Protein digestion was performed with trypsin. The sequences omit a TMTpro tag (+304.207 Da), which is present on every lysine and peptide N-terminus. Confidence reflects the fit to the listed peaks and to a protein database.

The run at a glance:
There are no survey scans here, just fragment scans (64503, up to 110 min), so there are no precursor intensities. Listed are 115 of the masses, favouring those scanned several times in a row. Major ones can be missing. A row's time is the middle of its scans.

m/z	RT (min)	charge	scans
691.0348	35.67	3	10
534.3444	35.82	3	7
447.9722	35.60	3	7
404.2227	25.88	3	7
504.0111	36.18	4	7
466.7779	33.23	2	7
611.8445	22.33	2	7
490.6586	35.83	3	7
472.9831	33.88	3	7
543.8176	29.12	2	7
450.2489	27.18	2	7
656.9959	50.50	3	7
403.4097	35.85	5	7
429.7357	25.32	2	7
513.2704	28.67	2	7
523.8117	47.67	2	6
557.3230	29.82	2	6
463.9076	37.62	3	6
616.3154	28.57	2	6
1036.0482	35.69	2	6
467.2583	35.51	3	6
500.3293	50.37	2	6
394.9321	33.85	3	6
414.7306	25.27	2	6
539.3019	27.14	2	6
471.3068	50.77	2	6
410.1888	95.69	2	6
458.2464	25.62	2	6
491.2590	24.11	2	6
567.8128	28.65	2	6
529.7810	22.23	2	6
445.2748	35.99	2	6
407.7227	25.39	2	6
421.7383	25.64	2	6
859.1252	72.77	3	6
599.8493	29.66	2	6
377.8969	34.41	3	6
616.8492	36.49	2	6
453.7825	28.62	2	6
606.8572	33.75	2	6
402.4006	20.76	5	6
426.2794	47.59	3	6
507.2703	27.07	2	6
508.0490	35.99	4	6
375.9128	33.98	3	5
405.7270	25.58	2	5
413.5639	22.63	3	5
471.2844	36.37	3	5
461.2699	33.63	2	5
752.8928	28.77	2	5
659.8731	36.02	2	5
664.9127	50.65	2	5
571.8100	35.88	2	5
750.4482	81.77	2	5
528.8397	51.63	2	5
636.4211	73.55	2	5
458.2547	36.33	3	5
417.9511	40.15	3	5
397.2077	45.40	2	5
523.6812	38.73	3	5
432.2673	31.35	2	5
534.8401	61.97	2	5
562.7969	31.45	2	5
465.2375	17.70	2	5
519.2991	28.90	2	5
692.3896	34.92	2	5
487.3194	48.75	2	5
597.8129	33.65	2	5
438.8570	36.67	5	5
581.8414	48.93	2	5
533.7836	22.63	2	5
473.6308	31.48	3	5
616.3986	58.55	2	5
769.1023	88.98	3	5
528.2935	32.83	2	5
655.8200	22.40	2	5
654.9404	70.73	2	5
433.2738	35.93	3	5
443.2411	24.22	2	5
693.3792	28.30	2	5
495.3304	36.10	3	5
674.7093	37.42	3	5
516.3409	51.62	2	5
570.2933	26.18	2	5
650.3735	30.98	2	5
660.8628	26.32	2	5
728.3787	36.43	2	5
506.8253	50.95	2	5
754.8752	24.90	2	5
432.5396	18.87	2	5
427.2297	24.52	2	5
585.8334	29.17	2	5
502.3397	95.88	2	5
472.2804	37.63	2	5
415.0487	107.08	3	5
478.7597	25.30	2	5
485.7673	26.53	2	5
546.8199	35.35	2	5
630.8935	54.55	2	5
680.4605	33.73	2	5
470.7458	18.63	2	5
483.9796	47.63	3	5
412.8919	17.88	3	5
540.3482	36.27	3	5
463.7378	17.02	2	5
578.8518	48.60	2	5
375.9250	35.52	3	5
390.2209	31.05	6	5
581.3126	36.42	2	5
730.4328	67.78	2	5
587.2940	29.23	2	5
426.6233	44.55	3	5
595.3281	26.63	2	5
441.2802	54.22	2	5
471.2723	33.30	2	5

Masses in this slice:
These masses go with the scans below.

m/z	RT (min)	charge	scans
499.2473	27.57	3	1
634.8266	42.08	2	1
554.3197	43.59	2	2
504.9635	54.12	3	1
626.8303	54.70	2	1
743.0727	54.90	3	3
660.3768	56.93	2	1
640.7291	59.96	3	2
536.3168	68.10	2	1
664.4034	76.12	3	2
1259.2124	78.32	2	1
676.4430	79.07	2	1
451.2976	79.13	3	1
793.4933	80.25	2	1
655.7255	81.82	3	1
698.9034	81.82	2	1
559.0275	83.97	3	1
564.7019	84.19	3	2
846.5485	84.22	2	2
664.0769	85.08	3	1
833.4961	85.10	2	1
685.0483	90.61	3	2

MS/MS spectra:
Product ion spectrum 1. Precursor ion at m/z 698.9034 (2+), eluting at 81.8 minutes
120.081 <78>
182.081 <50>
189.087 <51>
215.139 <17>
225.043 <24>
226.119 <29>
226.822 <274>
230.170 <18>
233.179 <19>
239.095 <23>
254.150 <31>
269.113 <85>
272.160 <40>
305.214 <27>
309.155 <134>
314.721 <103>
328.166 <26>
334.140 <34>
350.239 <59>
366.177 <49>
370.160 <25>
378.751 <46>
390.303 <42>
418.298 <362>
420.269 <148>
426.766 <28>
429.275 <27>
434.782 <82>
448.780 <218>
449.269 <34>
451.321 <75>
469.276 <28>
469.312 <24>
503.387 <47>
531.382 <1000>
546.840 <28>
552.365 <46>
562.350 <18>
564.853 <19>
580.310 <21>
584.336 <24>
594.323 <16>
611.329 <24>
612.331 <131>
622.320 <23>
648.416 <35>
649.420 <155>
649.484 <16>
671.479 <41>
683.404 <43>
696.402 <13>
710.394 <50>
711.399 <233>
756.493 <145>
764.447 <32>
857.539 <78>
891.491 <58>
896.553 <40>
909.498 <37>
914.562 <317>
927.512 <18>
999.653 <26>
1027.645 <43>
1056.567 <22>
Assigned peaks:
y1	182.08
int(TS)	189.09
int(LT)	215.14
int(PAG)	226.12
int(TGL-H2O)	254.15
y2	269.11
int(TGL)	272.16
cleaved tag	305.21
y3	370.16
a1	390.30
b1	418.30
a2	503.39
b2	531.38
b5	756.49
b6	857.54
b7-H2O	896.55
b7	914.56
a8	999.65
b8	1027.65
Best hit: LIPAGTGLTSY (prob. 0.99)

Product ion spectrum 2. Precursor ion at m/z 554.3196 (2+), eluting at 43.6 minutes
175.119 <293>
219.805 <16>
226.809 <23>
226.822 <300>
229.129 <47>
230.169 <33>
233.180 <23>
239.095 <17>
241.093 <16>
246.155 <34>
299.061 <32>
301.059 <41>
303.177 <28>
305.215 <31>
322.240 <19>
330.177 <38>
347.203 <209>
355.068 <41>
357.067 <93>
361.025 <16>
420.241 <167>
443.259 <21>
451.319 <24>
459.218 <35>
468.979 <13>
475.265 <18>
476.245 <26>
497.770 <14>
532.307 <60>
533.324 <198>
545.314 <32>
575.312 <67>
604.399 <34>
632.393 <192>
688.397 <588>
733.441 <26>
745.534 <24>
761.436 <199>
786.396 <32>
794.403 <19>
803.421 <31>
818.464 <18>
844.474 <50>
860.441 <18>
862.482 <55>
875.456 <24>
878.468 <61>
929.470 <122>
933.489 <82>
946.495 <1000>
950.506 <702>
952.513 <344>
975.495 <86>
Assigned peaks:
y1	175.12
y2-NH3	229.13
y2	246.16
cleaved tag	305.22
y3-NH3	330.18
y3	347.20
b1	420.24
y4-NH3	459.22
y4	476.25
b2	533.32
prec-H2O^2	545.31
y5	575.31
a3	604.40
b3	632.39
y6	688.40
a4	733.44
b4	761.44
b5-H2O	844.47
b5	862.48
Best hit: DLVETAR (prob. 0.99)

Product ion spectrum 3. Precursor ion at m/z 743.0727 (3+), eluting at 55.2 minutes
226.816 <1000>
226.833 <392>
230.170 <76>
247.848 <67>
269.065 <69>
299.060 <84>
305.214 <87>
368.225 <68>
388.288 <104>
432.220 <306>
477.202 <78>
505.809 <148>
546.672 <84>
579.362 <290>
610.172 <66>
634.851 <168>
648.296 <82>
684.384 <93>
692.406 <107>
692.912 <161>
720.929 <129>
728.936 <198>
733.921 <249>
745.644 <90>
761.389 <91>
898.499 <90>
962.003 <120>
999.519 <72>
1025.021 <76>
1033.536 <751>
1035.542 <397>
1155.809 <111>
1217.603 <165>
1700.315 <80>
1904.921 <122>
Assigned peaks:
cleaved tag	305.21
y4	432.22
b4^2	505.81
b6^2	634.85
y6	648.30
b7^2	684.38
b8^2	733.92
y7	761.39
b11^2	898.50
y11	1217.60
Best hit: AKSDEEVVLTDAEGR (prob. 0.90)

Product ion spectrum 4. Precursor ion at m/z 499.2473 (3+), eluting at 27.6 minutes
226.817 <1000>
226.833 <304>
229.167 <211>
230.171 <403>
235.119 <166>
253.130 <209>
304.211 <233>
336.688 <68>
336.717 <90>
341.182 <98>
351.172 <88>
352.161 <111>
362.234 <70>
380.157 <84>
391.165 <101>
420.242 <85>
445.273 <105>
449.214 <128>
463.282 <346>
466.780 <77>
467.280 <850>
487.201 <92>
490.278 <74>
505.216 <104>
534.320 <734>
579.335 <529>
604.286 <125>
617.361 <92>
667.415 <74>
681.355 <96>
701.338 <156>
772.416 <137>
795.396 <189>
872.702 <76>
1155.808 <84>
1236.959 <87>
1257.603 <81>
Assigned peaks:
y2-H2O	235.12
y2	253.13
y6^2	351.17
int(VDH)	352.16
b1	362.23
b2-H2O	445.27
int(PVDH)	449.21
b2	463.28
y4-H2O	487.20
y4	505.22
b3	534.32
y5	604.29
b4-CH4SO	617.36
b4	681.36
y6	701.34
b5	795.40
Best hit: GTAM(ox)NPVDHPH (prob. 0.99)

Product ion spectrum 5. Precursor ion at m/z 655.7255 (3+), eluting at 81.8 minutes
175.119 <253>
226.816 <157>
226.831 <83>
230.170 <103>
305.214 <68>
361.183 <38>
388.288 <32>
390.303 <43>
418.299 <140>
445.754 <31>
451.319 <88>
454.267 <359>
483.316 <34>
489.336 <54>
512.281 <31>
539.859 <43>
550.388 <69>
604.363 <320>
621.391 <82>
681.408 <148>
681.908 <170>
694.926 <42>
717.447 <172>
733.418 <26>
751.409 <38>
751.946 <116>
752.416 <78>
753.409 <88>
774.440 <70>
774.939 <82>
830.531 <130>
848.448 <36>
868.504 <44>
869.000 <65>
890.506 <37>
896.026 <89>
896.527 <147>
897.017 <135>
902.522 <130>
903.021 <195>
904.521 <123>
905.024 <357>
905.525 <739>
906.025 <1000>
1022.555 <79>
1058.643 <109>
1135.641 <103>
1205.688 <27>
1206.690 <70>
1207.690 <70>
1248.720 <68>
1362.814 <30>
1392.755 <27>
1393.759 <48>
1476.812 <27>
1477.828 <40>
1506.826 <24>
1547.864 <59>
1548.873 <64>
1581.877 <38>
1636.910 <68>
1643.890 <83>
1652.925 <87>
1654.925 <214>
Assigned peaks:
y1	175.12
cleaved tag	305.21
y3	361.18
a1	390.30
b1	418.30
y5-NH3^2	445.75
y5^2	454.27
b2	489.34
b3	604.36
y9^2	681.41
y9^2+i	681.91
b4	717.45
int(DNKA)	733.42
y11^2	774.44
y11^2+i	774.94
b5	830.53
y5-NH3	890.51
b11^2	896.03
b11^2+i	896.53
y6	1022.56
b7	1058.64
y7	1135.64
y8	1248.72
y11	1547.86
y11+i	1548.87
Best hit: LADLLLDNKADR (prob. 0.99)

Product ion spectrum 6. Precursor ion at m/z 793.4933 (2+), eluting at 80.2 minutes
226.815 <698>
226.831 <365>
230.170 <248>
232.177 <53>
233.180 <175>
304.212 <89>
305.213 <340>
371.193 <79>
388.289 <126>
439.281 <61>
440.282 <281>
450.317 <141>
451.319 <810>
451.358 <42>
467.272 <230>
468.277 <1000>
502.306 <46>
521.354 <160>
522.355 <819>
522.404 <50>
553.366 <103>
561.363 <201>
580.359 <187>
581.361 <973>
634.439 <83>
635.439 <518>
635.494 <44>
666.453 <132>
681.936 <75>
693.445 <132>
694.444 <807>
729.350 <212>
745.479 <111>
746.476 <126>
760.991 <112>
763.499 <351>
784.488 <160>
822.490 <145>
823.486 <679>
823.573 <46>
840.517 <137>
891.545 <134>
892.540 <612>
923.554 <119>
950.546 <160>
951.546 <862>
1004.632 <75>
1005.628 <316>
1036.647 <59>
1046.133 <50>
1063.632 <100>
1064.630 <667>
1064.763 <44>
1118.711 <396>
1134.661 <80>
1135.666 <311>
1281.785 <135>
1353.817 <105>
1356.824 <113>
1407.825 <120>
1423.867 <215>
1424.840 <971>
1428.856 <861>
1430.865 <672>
Assigned peaks:
cleaved tag	305.21
int(IEQ)	371.19
a1	440.28
y1	451.32
b1	468.28
y2	522.36
a2	553.37
b2	581.36
y3	635.44
a3	666.45
b3	694.44
y4-NH3	746.48
y4	763.50
prec-H2O^2	784.49
b4	823.49
y5	892.54
a5	923.55
b5	951.55
y6	1005.63
b6	1064.63
y7	1118.71
b7	1135.67
Best hit: YLIEQLAK (prob. 0.99)

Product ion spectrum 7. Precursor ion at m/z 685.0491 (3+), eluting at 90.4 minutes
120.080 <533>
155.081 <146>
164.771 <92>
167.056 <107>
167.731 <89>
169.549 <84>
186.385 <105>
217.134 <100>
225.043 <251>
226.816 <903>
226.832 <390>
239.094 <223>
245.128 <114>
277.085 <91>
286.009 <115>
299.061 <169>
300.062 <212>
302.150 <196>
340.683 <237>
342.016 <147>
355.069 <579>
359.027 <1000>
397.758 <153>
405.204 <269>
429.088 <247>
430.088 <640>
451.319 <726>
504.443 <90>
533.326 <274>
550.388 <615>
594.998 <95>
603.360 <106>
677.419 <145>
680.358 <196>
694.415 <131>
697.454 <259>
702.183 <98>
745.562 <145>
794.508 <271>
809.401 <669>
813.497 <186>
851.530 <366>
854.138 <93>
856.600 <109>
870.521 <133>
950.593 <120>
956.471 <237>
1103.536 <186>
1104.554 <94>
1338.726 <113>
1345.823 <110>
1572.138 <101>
Assigned peaks:
imm. F	120.08
int(GPF)	302.15
y4^2	397.76
y1	451.32
b2	533.33
y2	550.39
b3	680.36
y3	697.45
y4	794.51
b4	809.40
y5	851.53
y6	950.59
b5	956.47
b6	1103.54
Best hit: DIM(ox)EFFVGPFVK (prob. 0.99)

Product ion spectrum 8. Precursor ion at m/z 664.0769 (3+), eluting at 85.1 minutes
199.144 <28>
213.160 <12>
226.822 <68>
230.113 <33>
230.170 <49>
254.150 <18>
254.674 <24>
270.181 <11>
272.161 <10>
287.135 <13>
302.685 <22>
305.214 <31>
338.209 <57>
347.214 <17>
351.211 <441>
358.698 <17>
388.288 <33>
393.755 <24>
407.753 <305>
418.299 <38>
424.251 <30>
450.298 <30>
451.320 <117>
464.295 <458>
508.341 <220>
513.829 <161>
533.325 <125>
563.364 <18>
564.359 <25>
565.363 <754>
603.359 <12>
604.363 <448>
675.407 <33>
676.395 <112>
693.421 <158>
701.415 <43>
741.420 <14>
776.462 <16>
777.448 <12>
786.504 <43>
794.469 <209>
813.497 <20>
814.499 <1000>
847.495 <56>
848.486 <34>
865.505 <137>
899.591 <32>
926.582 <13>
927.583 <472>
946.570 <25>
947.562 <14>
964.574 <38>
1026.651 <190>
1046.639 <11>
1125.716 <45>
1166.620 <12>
Assigned peaks:
int(VV)	199.14
int(IV)	213.16
int(TQ)	230.11
int(VAT-H2O)	254.15
y2^2	254.67
int(VVA)	270.18
int(VAT)	272.16
int(TQG)	287.14
cleaved tag	305.21
y4^2	347.21
b1	418.30
y6-H2O^2	424.25
y1	451.32
y2	508.34
b2	533.33
y3	565.36
b3	604.36
y4-H2O	675.41
y4-NH3	676.40
y4	693.42
b4	701.42
y5-H2O	776.46
y5-NH3	777.45
a5	786.50
y5	794.47
b5	814.50
y6-H2O	847.50
y6-NH3	848.49
y6	865.51
a6	899.59
b6	927.58
y7-H2O	946.57
y7	964.57
b7	1026.65
b8	1125.72
Best hit: LDAPLIVVATQGGK (prob. 0.99)

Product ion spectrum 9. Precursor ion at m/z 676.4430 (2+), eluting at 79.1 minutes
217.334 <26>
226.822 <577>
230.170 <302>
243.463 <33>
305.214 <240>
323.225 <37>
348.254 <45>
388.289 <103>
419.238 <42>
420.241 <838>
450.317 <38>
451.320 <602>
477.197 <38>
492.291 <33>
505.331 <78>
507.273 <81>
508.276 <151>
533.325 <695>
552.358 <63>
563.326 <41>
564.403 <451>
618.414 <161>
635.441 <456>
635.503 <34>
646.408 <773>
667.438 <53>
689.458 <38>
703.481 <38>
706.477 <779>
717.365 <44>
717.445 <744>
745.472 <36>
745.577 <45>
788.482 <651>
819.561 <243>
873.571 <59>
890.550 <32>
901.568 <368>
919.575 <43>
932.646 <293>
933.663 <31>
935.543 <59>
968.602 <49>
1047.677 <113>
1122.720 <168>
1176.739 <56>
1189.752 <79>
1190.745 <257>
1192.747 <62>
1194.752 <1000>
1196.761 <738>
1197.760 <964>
Assigned peaks:
cleaved tag	305.21
b1	420.24
y1	451.32
a2	505.33
b2	533.33
y2	564.40
a3	618.41
y3	635.44
b3	646.41
prec-H2O^2	667.44
y4	706.48
b4	717.45
b5	788.48
y5	819.56
a6	873.57
b6	901.57
y6	932.65
Best hit: DLIAALK (prob. 0.99)

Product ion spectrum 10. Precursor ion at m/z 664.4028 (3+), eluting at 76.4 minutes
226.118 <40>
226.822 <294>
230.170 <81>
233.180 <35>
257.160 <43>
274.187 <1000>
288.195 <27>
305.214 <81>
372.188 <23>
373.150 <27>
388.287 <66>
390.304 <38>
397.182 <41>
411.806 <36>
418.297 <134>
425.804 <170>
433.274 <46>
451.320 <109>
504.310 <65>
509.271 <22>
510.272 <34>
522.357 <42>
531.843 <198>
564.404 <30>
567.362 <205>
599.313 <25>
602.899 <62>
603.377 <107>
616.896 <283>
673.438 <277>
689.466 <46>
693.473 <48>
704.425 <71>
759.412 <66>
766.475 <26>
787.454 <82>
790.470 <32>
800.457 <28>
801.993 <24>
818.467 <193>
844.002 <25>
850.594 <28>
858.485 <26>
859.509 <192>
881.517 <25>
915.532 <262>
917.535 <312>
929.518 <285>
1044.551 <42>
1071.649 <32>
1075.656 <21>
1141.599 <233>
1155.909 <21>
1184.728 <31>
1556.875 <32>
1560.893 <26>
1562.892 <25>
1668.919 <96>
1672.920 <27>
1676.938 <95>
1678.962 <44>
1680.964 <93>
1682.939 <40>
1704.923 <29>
Assigned peaks:
y2-NH3	257.16
y2	274.19
cleaved tag	305.21
y3-NH3	372.19
int(WAD)	373.15
a1	390.30
b1	418.30
b2^2	425.80
b4^2	531.84
b5^2	567.36
b6^2	616.90
b7^2	673.44
y6	759.41
b8^2	766.48
y11^2	787.45
b9^2	801.99
b2	850.59
y7	858.49
b10^2	859.51
y8	929.52
y9	1044.55
y10	1141.60
y11-NH3	1556.88
Best hit: LKPDAVIWADVR (prob. 0.99)

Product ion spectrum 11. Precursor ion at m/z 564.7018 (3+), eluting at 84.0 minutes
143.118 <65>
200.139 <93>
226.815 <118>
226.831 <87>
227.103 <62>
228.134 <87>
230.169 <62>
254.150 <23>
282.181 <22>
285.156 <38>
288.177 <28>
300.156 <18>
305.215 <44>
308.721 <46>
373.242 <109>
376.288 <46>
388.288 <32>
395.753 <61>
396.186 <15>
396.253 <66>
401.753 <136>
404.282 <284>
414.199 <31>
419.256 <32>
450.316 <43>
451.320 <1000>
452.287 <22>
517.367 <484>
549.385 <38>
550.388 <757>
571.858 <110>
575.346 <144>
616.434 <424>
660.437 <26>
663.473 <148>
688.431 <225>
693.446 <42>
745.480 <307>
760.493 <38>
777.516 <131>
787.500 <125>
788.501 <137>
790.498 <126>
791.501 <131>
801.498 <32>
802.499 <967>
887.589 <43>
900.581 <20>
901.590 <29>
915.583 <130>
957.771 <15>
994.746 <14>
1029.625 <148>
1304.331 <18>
Assigned peaks:
int(IN-CO)	200.14
int(IN)	228.13
int(GIN)	285.16
int(EGI)	300.16
cleaved tag	305.22
a1	376.29
b1	404.28
int(EGIN)	414.20
y1	451.32
b2	517.37
y2	550.39
b3	616.43
y3	663.47
b4	745.48
y4-NH3	760.49
y4	777.52
b5	802.50
a6	887.59
b6	915.58
b7	1029.63
Best hit: VIVEGINLVK (prob. 0.99)

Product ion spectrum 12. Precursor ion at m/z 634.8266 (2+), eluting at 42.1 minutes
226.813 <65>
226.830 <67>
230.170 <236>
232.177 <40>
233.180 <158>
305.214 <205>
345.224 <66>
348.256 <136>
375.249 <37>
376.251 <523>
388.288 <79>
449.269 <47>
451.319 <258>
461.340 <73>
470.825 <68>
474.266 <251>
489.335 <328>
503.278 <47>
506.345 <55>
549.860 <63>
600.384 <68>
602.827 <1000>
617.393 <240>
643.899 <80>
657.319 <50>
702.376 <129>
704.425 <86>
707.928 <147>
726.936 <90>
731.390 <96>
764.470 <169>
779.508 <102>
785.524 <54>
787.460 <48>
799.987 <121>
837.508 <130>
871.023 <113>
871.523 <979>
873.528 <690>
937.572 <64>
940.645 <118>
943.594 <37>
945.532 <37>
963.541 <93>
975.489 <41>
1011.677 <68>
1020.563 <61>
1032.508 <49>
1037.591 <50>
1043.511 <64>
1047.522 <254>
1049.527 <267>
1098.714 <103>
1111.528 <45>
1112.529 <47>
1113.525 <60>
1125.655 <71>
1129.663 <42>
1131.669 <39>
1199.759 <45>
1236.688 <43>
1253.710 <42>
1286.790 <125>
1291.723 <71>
Assigned peaks:
cleaved tag	305.21
y3	345.22
y4	474.27
b2-CH4SO	503.28
prec-CH4SO^2	602.83
y6	702.38
b4-CH4SO	731.39
Best hit: M(ox)DIDEAVR (prob. 0.90)
Further peaks fit a co-eluting peptide: AIQSTSAGKK (3+, m/z 635.06): y1 451.32, b2 489.34, b3 617.39, b4 704.43, y3 940.65, b7 963.54, y4 1011.68, b8 1020.56, y5 1098.71, y6 1199.76, y7 1286.79

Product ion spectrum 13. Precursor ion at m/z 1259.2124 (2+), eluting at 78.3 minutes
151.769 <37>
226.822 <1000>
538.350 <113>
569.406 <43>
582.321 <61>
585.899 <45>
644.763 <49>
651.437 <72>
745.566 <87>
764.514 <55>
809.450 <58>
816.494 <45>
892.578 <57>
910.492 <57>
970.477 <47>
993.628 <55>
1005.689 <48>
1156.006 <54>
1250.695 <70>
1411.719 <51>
Assigned peaks:
y2	538.35
b2	582.32
y3	651.44
y4	764.51
b4	809.45
y6	892.58
b5	910.49
y7	993.63
prec-NH3^2	1250.70
b10	1411.72
Best hit: YNLNTTANSQLTGALLSK (prob. 0.99)

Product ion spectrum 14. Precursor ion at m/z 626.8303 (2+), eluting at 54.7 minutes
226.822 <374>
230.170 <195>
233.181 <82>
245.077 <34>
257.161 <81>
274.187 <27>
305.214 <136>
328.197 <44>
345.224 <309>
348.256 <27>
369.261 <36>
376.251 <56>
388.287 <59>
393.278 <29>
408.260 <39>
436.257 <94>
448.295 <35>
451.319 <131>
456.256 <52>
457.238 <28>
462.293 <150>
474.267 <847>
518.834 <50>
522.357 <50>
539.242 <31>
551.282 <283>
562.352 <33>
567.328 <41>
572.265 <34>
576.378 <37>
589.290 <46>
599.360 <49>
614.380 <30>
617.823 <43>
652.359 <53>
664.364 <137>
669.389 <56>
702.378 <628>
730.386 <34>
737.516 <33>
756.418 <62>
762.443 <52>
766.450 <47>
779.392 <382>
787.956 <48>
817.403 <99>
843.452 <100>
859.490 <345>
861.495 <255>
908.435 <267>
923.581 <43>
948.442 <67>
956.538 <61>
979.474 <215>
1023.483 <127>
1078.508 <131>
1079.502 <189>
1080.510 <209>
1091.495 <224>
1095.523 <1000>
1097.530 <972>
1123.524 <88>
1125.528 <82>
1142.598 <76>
Against scan 12, the neutral mass is about 15.99 Da lighter. The peaks in common include that scan's y3, y4 and y6.
Assigned peaks:
y2-NH3	257.16
y2	274.19
cleaved tag	305.21
y3-NH3	328.20
y3	345.22
a1	408.26
b1	436.26
y4-H2O	456.26
y4-NH3	457.24
y4	474.27
b2	551.28
y5-NH3	572.27
y5	589.29
prec-H2O^2	617.82
b3	664.36
y6	702.38
b4	779.39
y7	817.40
b5	908.44
b6	979.47
Best hit: MDIDEAVR (prob. 0.99)

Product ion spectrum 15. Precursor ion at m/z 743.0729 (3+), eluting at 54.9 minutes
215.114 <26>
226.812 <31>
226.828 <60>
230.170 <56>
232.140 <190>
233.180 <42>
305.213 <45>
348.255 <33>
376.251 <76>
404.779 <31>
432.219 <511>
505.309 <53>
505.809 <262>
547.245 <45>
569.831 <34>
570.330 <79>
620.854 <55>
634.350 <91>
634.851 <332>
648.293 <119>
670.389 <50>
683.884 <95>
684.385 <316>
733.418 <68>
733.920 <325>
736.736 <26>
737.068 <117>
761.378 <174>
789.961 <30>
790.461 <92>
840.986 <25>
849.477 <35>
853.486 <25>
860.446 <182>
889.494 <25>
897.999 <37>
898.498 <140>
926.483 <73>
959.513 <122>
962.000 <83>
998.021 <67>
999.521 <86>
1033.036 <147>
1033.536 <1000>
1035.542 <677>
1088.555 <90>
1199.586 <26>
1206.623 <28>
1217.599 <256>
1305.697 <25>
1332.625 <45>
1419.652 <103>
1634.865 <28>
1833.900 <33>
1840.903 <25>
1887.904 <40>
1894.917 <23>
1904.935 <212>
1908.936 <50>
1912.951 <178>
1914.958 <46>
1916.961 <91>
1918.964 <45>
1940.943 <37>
Same precursor as scan 3 and at about the same time. Recurring here: scan 3's b6^2, b7^2, b8^2, b11^2, y4, y6, y7 and y11.
Assigned peaks:
y2-NH3	215.11
y2	232.14
cleaved tag	305.21
a1	348.26
b1	376.25
b2^2	404.78
y4	432.22
b4^2	505.81
y5	547.25
b5^2	570.33
b6^2	634.85
y6	648.29
b7^2	684.39
b8^2	733.92
prec-H2O^3	737.07
y7	761.38
b9^2	790.46
b10^2	840.99
y8	860.45
b11-H2O^2	889.49
b11^2	898.50
y14^2	926.48
y9	959.51
y10	1088.56
y11-H2O	1199.59
y11	1217.60
y12	1332.63
y13	1419.65
Best hit: AKSDEEVVLTDAEGR (prob. 0.99)

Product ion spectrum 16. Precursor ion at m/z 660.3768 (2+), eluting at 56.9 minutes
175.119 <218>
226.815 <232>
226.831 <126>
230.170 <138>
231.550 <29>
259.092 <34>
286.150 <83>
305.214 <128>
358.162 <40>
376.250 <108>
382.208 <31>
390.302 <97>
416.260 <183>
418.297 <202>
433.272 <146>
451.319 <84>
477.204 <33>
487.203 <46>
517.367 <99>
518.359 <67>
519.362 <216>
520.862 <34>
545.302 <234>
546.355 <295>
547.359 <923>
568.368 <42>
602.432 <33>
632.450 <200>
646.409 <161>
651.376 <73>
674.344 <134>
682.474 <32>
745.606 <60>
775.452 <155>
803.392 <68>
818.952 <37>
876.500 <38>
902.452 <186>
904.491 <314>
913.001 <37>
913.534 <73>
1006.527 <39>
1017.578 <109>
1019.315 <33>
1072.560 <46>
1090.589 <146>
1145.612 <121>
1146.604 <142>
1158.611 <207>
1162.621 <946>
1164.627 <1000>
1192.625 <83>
Assigned peaks:
y1	175.12
y2-NH3	286.15
cleaved tag	305.21
int(VEE)	358.16
a1	390.30
y3	416.26
b1	418.30
int(VEEE)	487.20
b2	517.37
y4	545.30
b3	646.41
prec-H2O^2	651.38
y5	674.34
b4	775.45
y6	803.39
a5	876.50
y7	902.45
b5	904.49
b6	1017.58
Best hit: IVEEELQR (prob. 0.99)

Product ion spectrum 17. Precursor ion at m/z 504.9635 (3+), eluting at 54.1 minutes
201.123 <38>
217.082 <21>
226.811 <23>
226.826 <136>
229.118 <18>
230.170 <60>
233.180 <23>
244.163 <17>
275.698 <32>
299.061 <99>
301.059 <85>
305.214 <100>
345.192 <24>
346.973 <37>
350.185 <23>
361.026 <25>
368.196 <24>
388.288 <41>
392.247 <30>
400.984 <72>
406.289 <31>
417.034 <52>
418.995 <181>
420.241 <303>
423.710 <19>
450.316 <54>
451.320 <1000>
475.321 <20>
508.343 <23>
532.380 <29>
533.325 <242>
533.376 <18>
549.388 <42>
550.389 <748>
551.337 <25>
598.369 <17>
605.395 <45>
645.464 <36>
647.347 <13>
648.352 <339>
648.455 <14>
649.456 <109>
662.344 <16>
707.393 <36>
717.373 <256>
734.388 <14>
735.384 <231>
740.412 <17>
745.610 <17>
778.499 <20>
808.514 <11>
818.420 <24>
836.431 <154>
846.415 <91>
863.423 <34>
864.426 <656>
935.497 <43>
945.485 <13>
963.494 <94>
Assigned peaks:
int(LN(deam)-CO)	201.12
int(SE)	217.08
int(LN(deam))	229.12
y2^2	275.70
cleaved tag	305.21
a1	392.25
b1	420.24
y1	451.32
y2-H2O	532.38
b2	533.33
y2	550.39
b3	648.35
y3	649.46
a4	707.39
b4-H2O	717.37
b4	735.38
y4	778.50
a5	836.43
b5-H2O	846.42
b5	864.43
a6	935.50
b6-H2O	945.49
b6	963.49
Best hit: DLN(deam)SEVVK (prob. 0.99)

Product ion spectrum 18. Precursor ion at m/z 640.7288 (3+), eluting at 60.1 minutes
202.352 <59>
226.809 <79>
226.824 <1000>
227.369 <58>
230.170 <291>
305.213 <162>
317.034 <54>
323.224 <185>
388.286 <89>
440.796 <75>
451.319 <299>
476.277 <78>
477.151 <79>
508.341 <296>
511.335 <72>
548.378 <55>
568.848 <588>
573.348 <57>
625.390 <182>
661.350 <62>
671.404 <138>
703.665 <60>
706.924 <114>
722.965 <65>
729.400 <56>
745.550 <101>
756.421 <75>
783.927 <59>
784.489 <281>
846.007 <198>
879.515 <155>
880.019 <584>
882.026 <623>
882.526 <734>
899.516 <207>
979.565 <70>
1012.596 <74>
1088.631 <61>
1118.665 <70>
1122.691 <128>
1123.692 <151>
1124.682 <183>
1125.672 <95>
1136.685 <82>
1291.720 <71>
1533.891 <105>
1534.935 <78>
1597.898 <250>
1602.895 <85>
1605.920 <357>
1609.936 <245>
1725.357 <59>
Assigned peaks:
cleaved tag	305.21
y1	451.32
b2	476.28
y2	508.34
b4^2	511.34
b5^2	568.85
b6^2	625.39
y3	671.40
b7^2	706.92
y4	784.49
y5	899.52
y6	1012.60
b5-H2O	1118.67
b5	1136.69
Best hit: GNKLDLYGK (prob. 0.99)

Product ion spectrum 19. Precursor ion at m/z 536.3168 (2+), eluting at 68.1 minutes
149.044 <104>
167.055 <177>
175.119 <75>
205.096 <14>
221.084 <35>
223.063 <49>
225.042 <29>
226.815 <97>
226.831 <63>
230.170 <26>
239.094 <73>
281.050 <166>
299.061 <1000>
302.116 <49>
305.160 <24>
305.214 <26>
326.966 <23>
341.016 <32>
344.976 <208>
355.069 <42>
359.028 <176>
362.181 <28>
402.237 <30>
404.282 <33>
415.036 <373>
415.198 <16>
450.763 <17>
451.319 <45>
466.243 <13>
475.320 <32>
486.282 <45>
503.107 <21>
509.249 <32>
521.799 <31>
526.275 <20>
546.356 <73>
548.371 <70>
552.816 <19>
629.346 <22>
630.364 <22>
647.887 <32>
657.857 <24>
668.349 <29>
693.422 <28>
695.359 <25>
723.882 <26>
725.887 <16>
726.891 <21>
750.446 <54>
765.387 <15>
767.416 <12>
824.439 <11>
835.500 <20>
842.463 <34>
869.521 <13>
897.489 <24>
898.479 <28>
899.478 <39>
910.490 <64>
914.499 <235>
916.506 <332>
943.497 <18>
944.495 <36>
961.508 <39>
Assigned peaks:
y1	175.12
y2-NH3	305.16
cleaved tag	305.21
y3-NH3	362.18
b1	404.28
b2	475.32
y4-NH3	509.25
y4	526.28
b3	546.36
y6	668.35
b4	693.42
b5	750.45
Best hit: VAAFGFR (prob. 0.90)

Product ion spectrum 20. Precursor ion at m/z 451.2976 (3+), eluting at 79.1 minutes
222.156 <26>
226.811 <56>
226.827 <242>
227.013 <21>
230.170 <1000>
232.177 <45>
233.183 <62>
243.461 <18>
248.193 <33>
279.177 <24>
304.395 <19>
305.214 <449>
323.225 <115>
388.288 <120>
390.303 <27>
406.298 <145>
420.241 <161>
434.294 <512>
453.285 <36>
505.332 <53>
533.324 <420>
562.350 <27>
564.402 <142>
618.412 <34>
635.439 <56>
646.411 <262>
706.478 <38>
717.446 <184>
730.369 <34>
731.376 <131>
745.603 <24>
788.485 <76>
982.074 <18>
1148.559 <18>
Same neutral mass as scan 9, at another charge and at about the same time. The peaks in common include scan 9's b1, b2, b3, b4, b5, y2, y3 and y4.
Assigned peaks:
cleaved tag	305.21
b1	420.24
y1-NH3	434.29
a2	505.33
b2	533.32
y2	564.40
a3	618.41
y3	635.44
b3	646.41
y4	706.48
b4	717.45
b5	788.49
Best hit: DLIAALK (prob. 0.98)

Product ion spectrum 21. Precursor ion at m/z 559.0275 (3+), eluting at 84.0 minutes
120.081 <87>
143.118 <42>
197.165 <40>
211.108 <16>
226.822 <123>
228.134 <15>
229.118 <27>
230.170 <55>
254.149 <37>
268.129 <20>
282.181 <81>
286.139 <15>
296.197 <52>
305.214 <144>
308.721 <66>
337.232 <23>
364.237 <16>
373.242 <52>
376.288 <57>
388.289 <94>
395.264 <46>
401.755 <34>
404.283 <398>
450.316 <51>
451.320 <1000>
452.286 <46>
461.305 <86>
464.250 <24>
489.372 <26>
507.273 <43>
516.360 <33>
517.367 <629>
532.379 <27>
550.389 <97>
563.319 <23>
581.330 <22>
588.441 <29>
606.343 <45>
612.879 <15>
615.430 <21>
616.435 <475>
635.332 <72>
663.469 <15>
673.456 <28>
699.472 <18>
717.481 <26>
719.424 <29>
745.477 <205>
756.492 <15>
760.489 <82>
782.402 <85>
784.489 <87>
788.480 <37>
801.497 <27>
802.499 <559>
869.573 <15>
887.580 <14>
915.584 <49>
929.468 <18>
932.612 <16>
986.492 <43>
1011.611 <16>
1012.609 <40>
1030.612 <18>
Against scan 11, the neutral mass is about 17.02 Da lighter. Shared peaks include that scan's b2, b3, b4, b5, b6, y1, y2 and y3. Shifted by that mass: that scan's b7 to 1012.61, y4 to 760.49.
Assigned peaks:
int(IN(-nh3))	211.11
int(VE)	229.12
int(GIN(-nh3))	268.13
int(VEG)	286.14
cleaved tag	305.21
a1	376.29
b1	404.28
y1	451.32
a2	489.37
b2	517.37
y2-H2O	532.38
y2	550.39
a3	588.44
b3	616.44
y3	663.47
a4	717.48
b4	745.48
y4	760.49
b5-H2O	784.49
b5	802.50
b6	915.58
b7	1012.61
Best hit: VIVEGIN(-nh3)LVK (prob. 0.90)

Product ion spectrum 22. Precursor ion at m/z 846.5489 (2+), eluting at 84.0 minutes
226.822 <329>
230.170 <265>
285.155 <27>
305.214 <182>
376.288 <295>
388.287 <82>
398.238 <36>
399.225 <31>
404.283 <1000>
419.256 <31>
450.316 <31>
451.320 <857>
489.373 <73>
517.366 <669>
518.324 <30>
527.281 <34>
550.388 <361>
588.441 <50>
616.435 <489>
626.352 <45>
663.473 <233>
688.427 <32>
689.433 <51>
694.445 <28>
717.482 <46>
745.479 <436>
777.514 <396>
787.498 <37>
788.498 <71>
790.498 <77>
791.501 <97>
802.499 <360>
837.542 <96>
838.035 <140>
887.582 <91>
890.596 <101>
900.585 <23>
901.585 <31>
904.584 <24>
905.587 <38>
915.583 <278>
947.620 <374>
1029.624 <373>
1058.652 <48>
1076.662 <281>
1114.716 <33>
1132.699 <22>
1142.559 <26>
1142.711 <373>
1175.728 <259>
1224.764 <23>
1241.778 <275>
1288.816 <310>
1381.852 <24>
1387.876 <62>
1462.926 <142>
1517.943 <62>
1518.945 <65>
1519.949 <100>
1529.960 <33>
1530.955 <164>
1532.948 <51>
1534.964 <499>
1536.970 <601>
The same neutral mass as scan 11, in a different charge state and at about the same time. The peaks in common include scan 11's b4, b5, b6, b7, y1, y2, y3 and y4.
Assigned peaks:
int(GIN)	285.16
cleaved tag	305.21
a1	376.29
int(GINL)	398.24
int(IVEG)	399.23
b1	404.28
y1	451.32
a2	489.37
b2	517.37
y2	550.39
a3	588.44
b3	616.44
y3	663.47
a4	717.48
b4	745.48
y4	777.51
b5	802.50
prec-H2O^2	837.54
prec-NH3^2	838.04
a6	887.58
y5	890.60
b6	915.58
y6	947.62
b7	1029.62
y7-H2O	1058.65
y7	1076.66
a8	1114.72
b8	1142.71
y8	1175.73
b9	1241.78
y9	1288.82
Best hit: VIVEGINLVK (prob. 0.99)

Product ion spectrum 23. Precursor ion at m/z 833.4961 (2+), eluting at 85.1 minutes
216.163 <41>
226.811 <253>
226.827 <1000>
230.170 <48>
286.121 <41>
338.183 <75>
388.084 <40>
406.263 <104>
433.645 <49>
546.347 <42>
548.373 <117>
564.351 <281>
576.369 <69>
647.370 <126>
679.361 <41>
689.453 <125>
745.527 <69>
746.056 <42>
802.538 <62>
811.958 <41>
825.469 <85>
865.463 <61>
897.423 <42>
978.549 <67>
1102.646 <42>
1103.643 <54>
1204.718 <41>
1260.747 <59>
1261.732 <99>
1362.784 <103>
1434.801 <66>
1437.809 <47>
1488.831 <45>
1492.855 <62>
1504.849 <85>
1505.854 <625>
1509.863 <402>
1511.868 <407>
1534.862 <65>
Assigned peaks:
y2	338.18
b1	406.26
a3	548.37
y4	564.35
b3	576.37
b4	689.45
b5	802.54
b8	1102.65
b8+i	1103.64
Best hit: TGILIANDLLYR (prob. 0.50); TGILIANDILYR (prob. 0.50)
The sequence fits with Ile and with Leu.

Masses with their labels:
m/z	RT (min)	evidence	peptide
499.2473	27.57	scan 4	GTAM(ox)NPVDHPH
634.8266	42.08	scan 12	M(ox)DIDEAVR
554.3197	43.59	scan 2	DLVETAR
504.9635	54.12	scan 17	DLN(deam)SEVVK
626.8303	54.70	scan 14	MDIDEAVR
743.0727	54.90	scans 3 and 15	AKSDEEVVLTDAEGR
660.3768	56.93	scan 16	IVEEELQR
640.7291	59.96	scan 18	GNKLDLYGK
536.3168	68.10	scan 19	VAAFGFR
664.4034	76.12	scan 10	LKPDAVIWADVR
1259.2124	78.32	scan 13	YNLNTTANSQLTGALLSK
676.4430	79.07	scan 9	DLIAALK
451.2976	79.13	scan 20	DLIAALK
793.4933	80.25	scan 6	YLIEQLAK
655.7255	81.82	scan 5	LADLLLDNKADR
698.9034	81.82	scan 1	LIPAGTGLTSY
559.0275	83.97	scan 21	VIVEGIN(-nh3)LVK
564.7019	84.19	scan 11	VIVEGINLVK
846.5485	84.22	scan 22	VIVEGINLVK
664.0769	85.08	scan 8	LDAPLIVVATQGGK
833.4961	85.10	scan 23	TGILIANDLLYR (I or L uncertain)
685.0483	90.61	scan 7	DIM(ox)EFFVGPFVK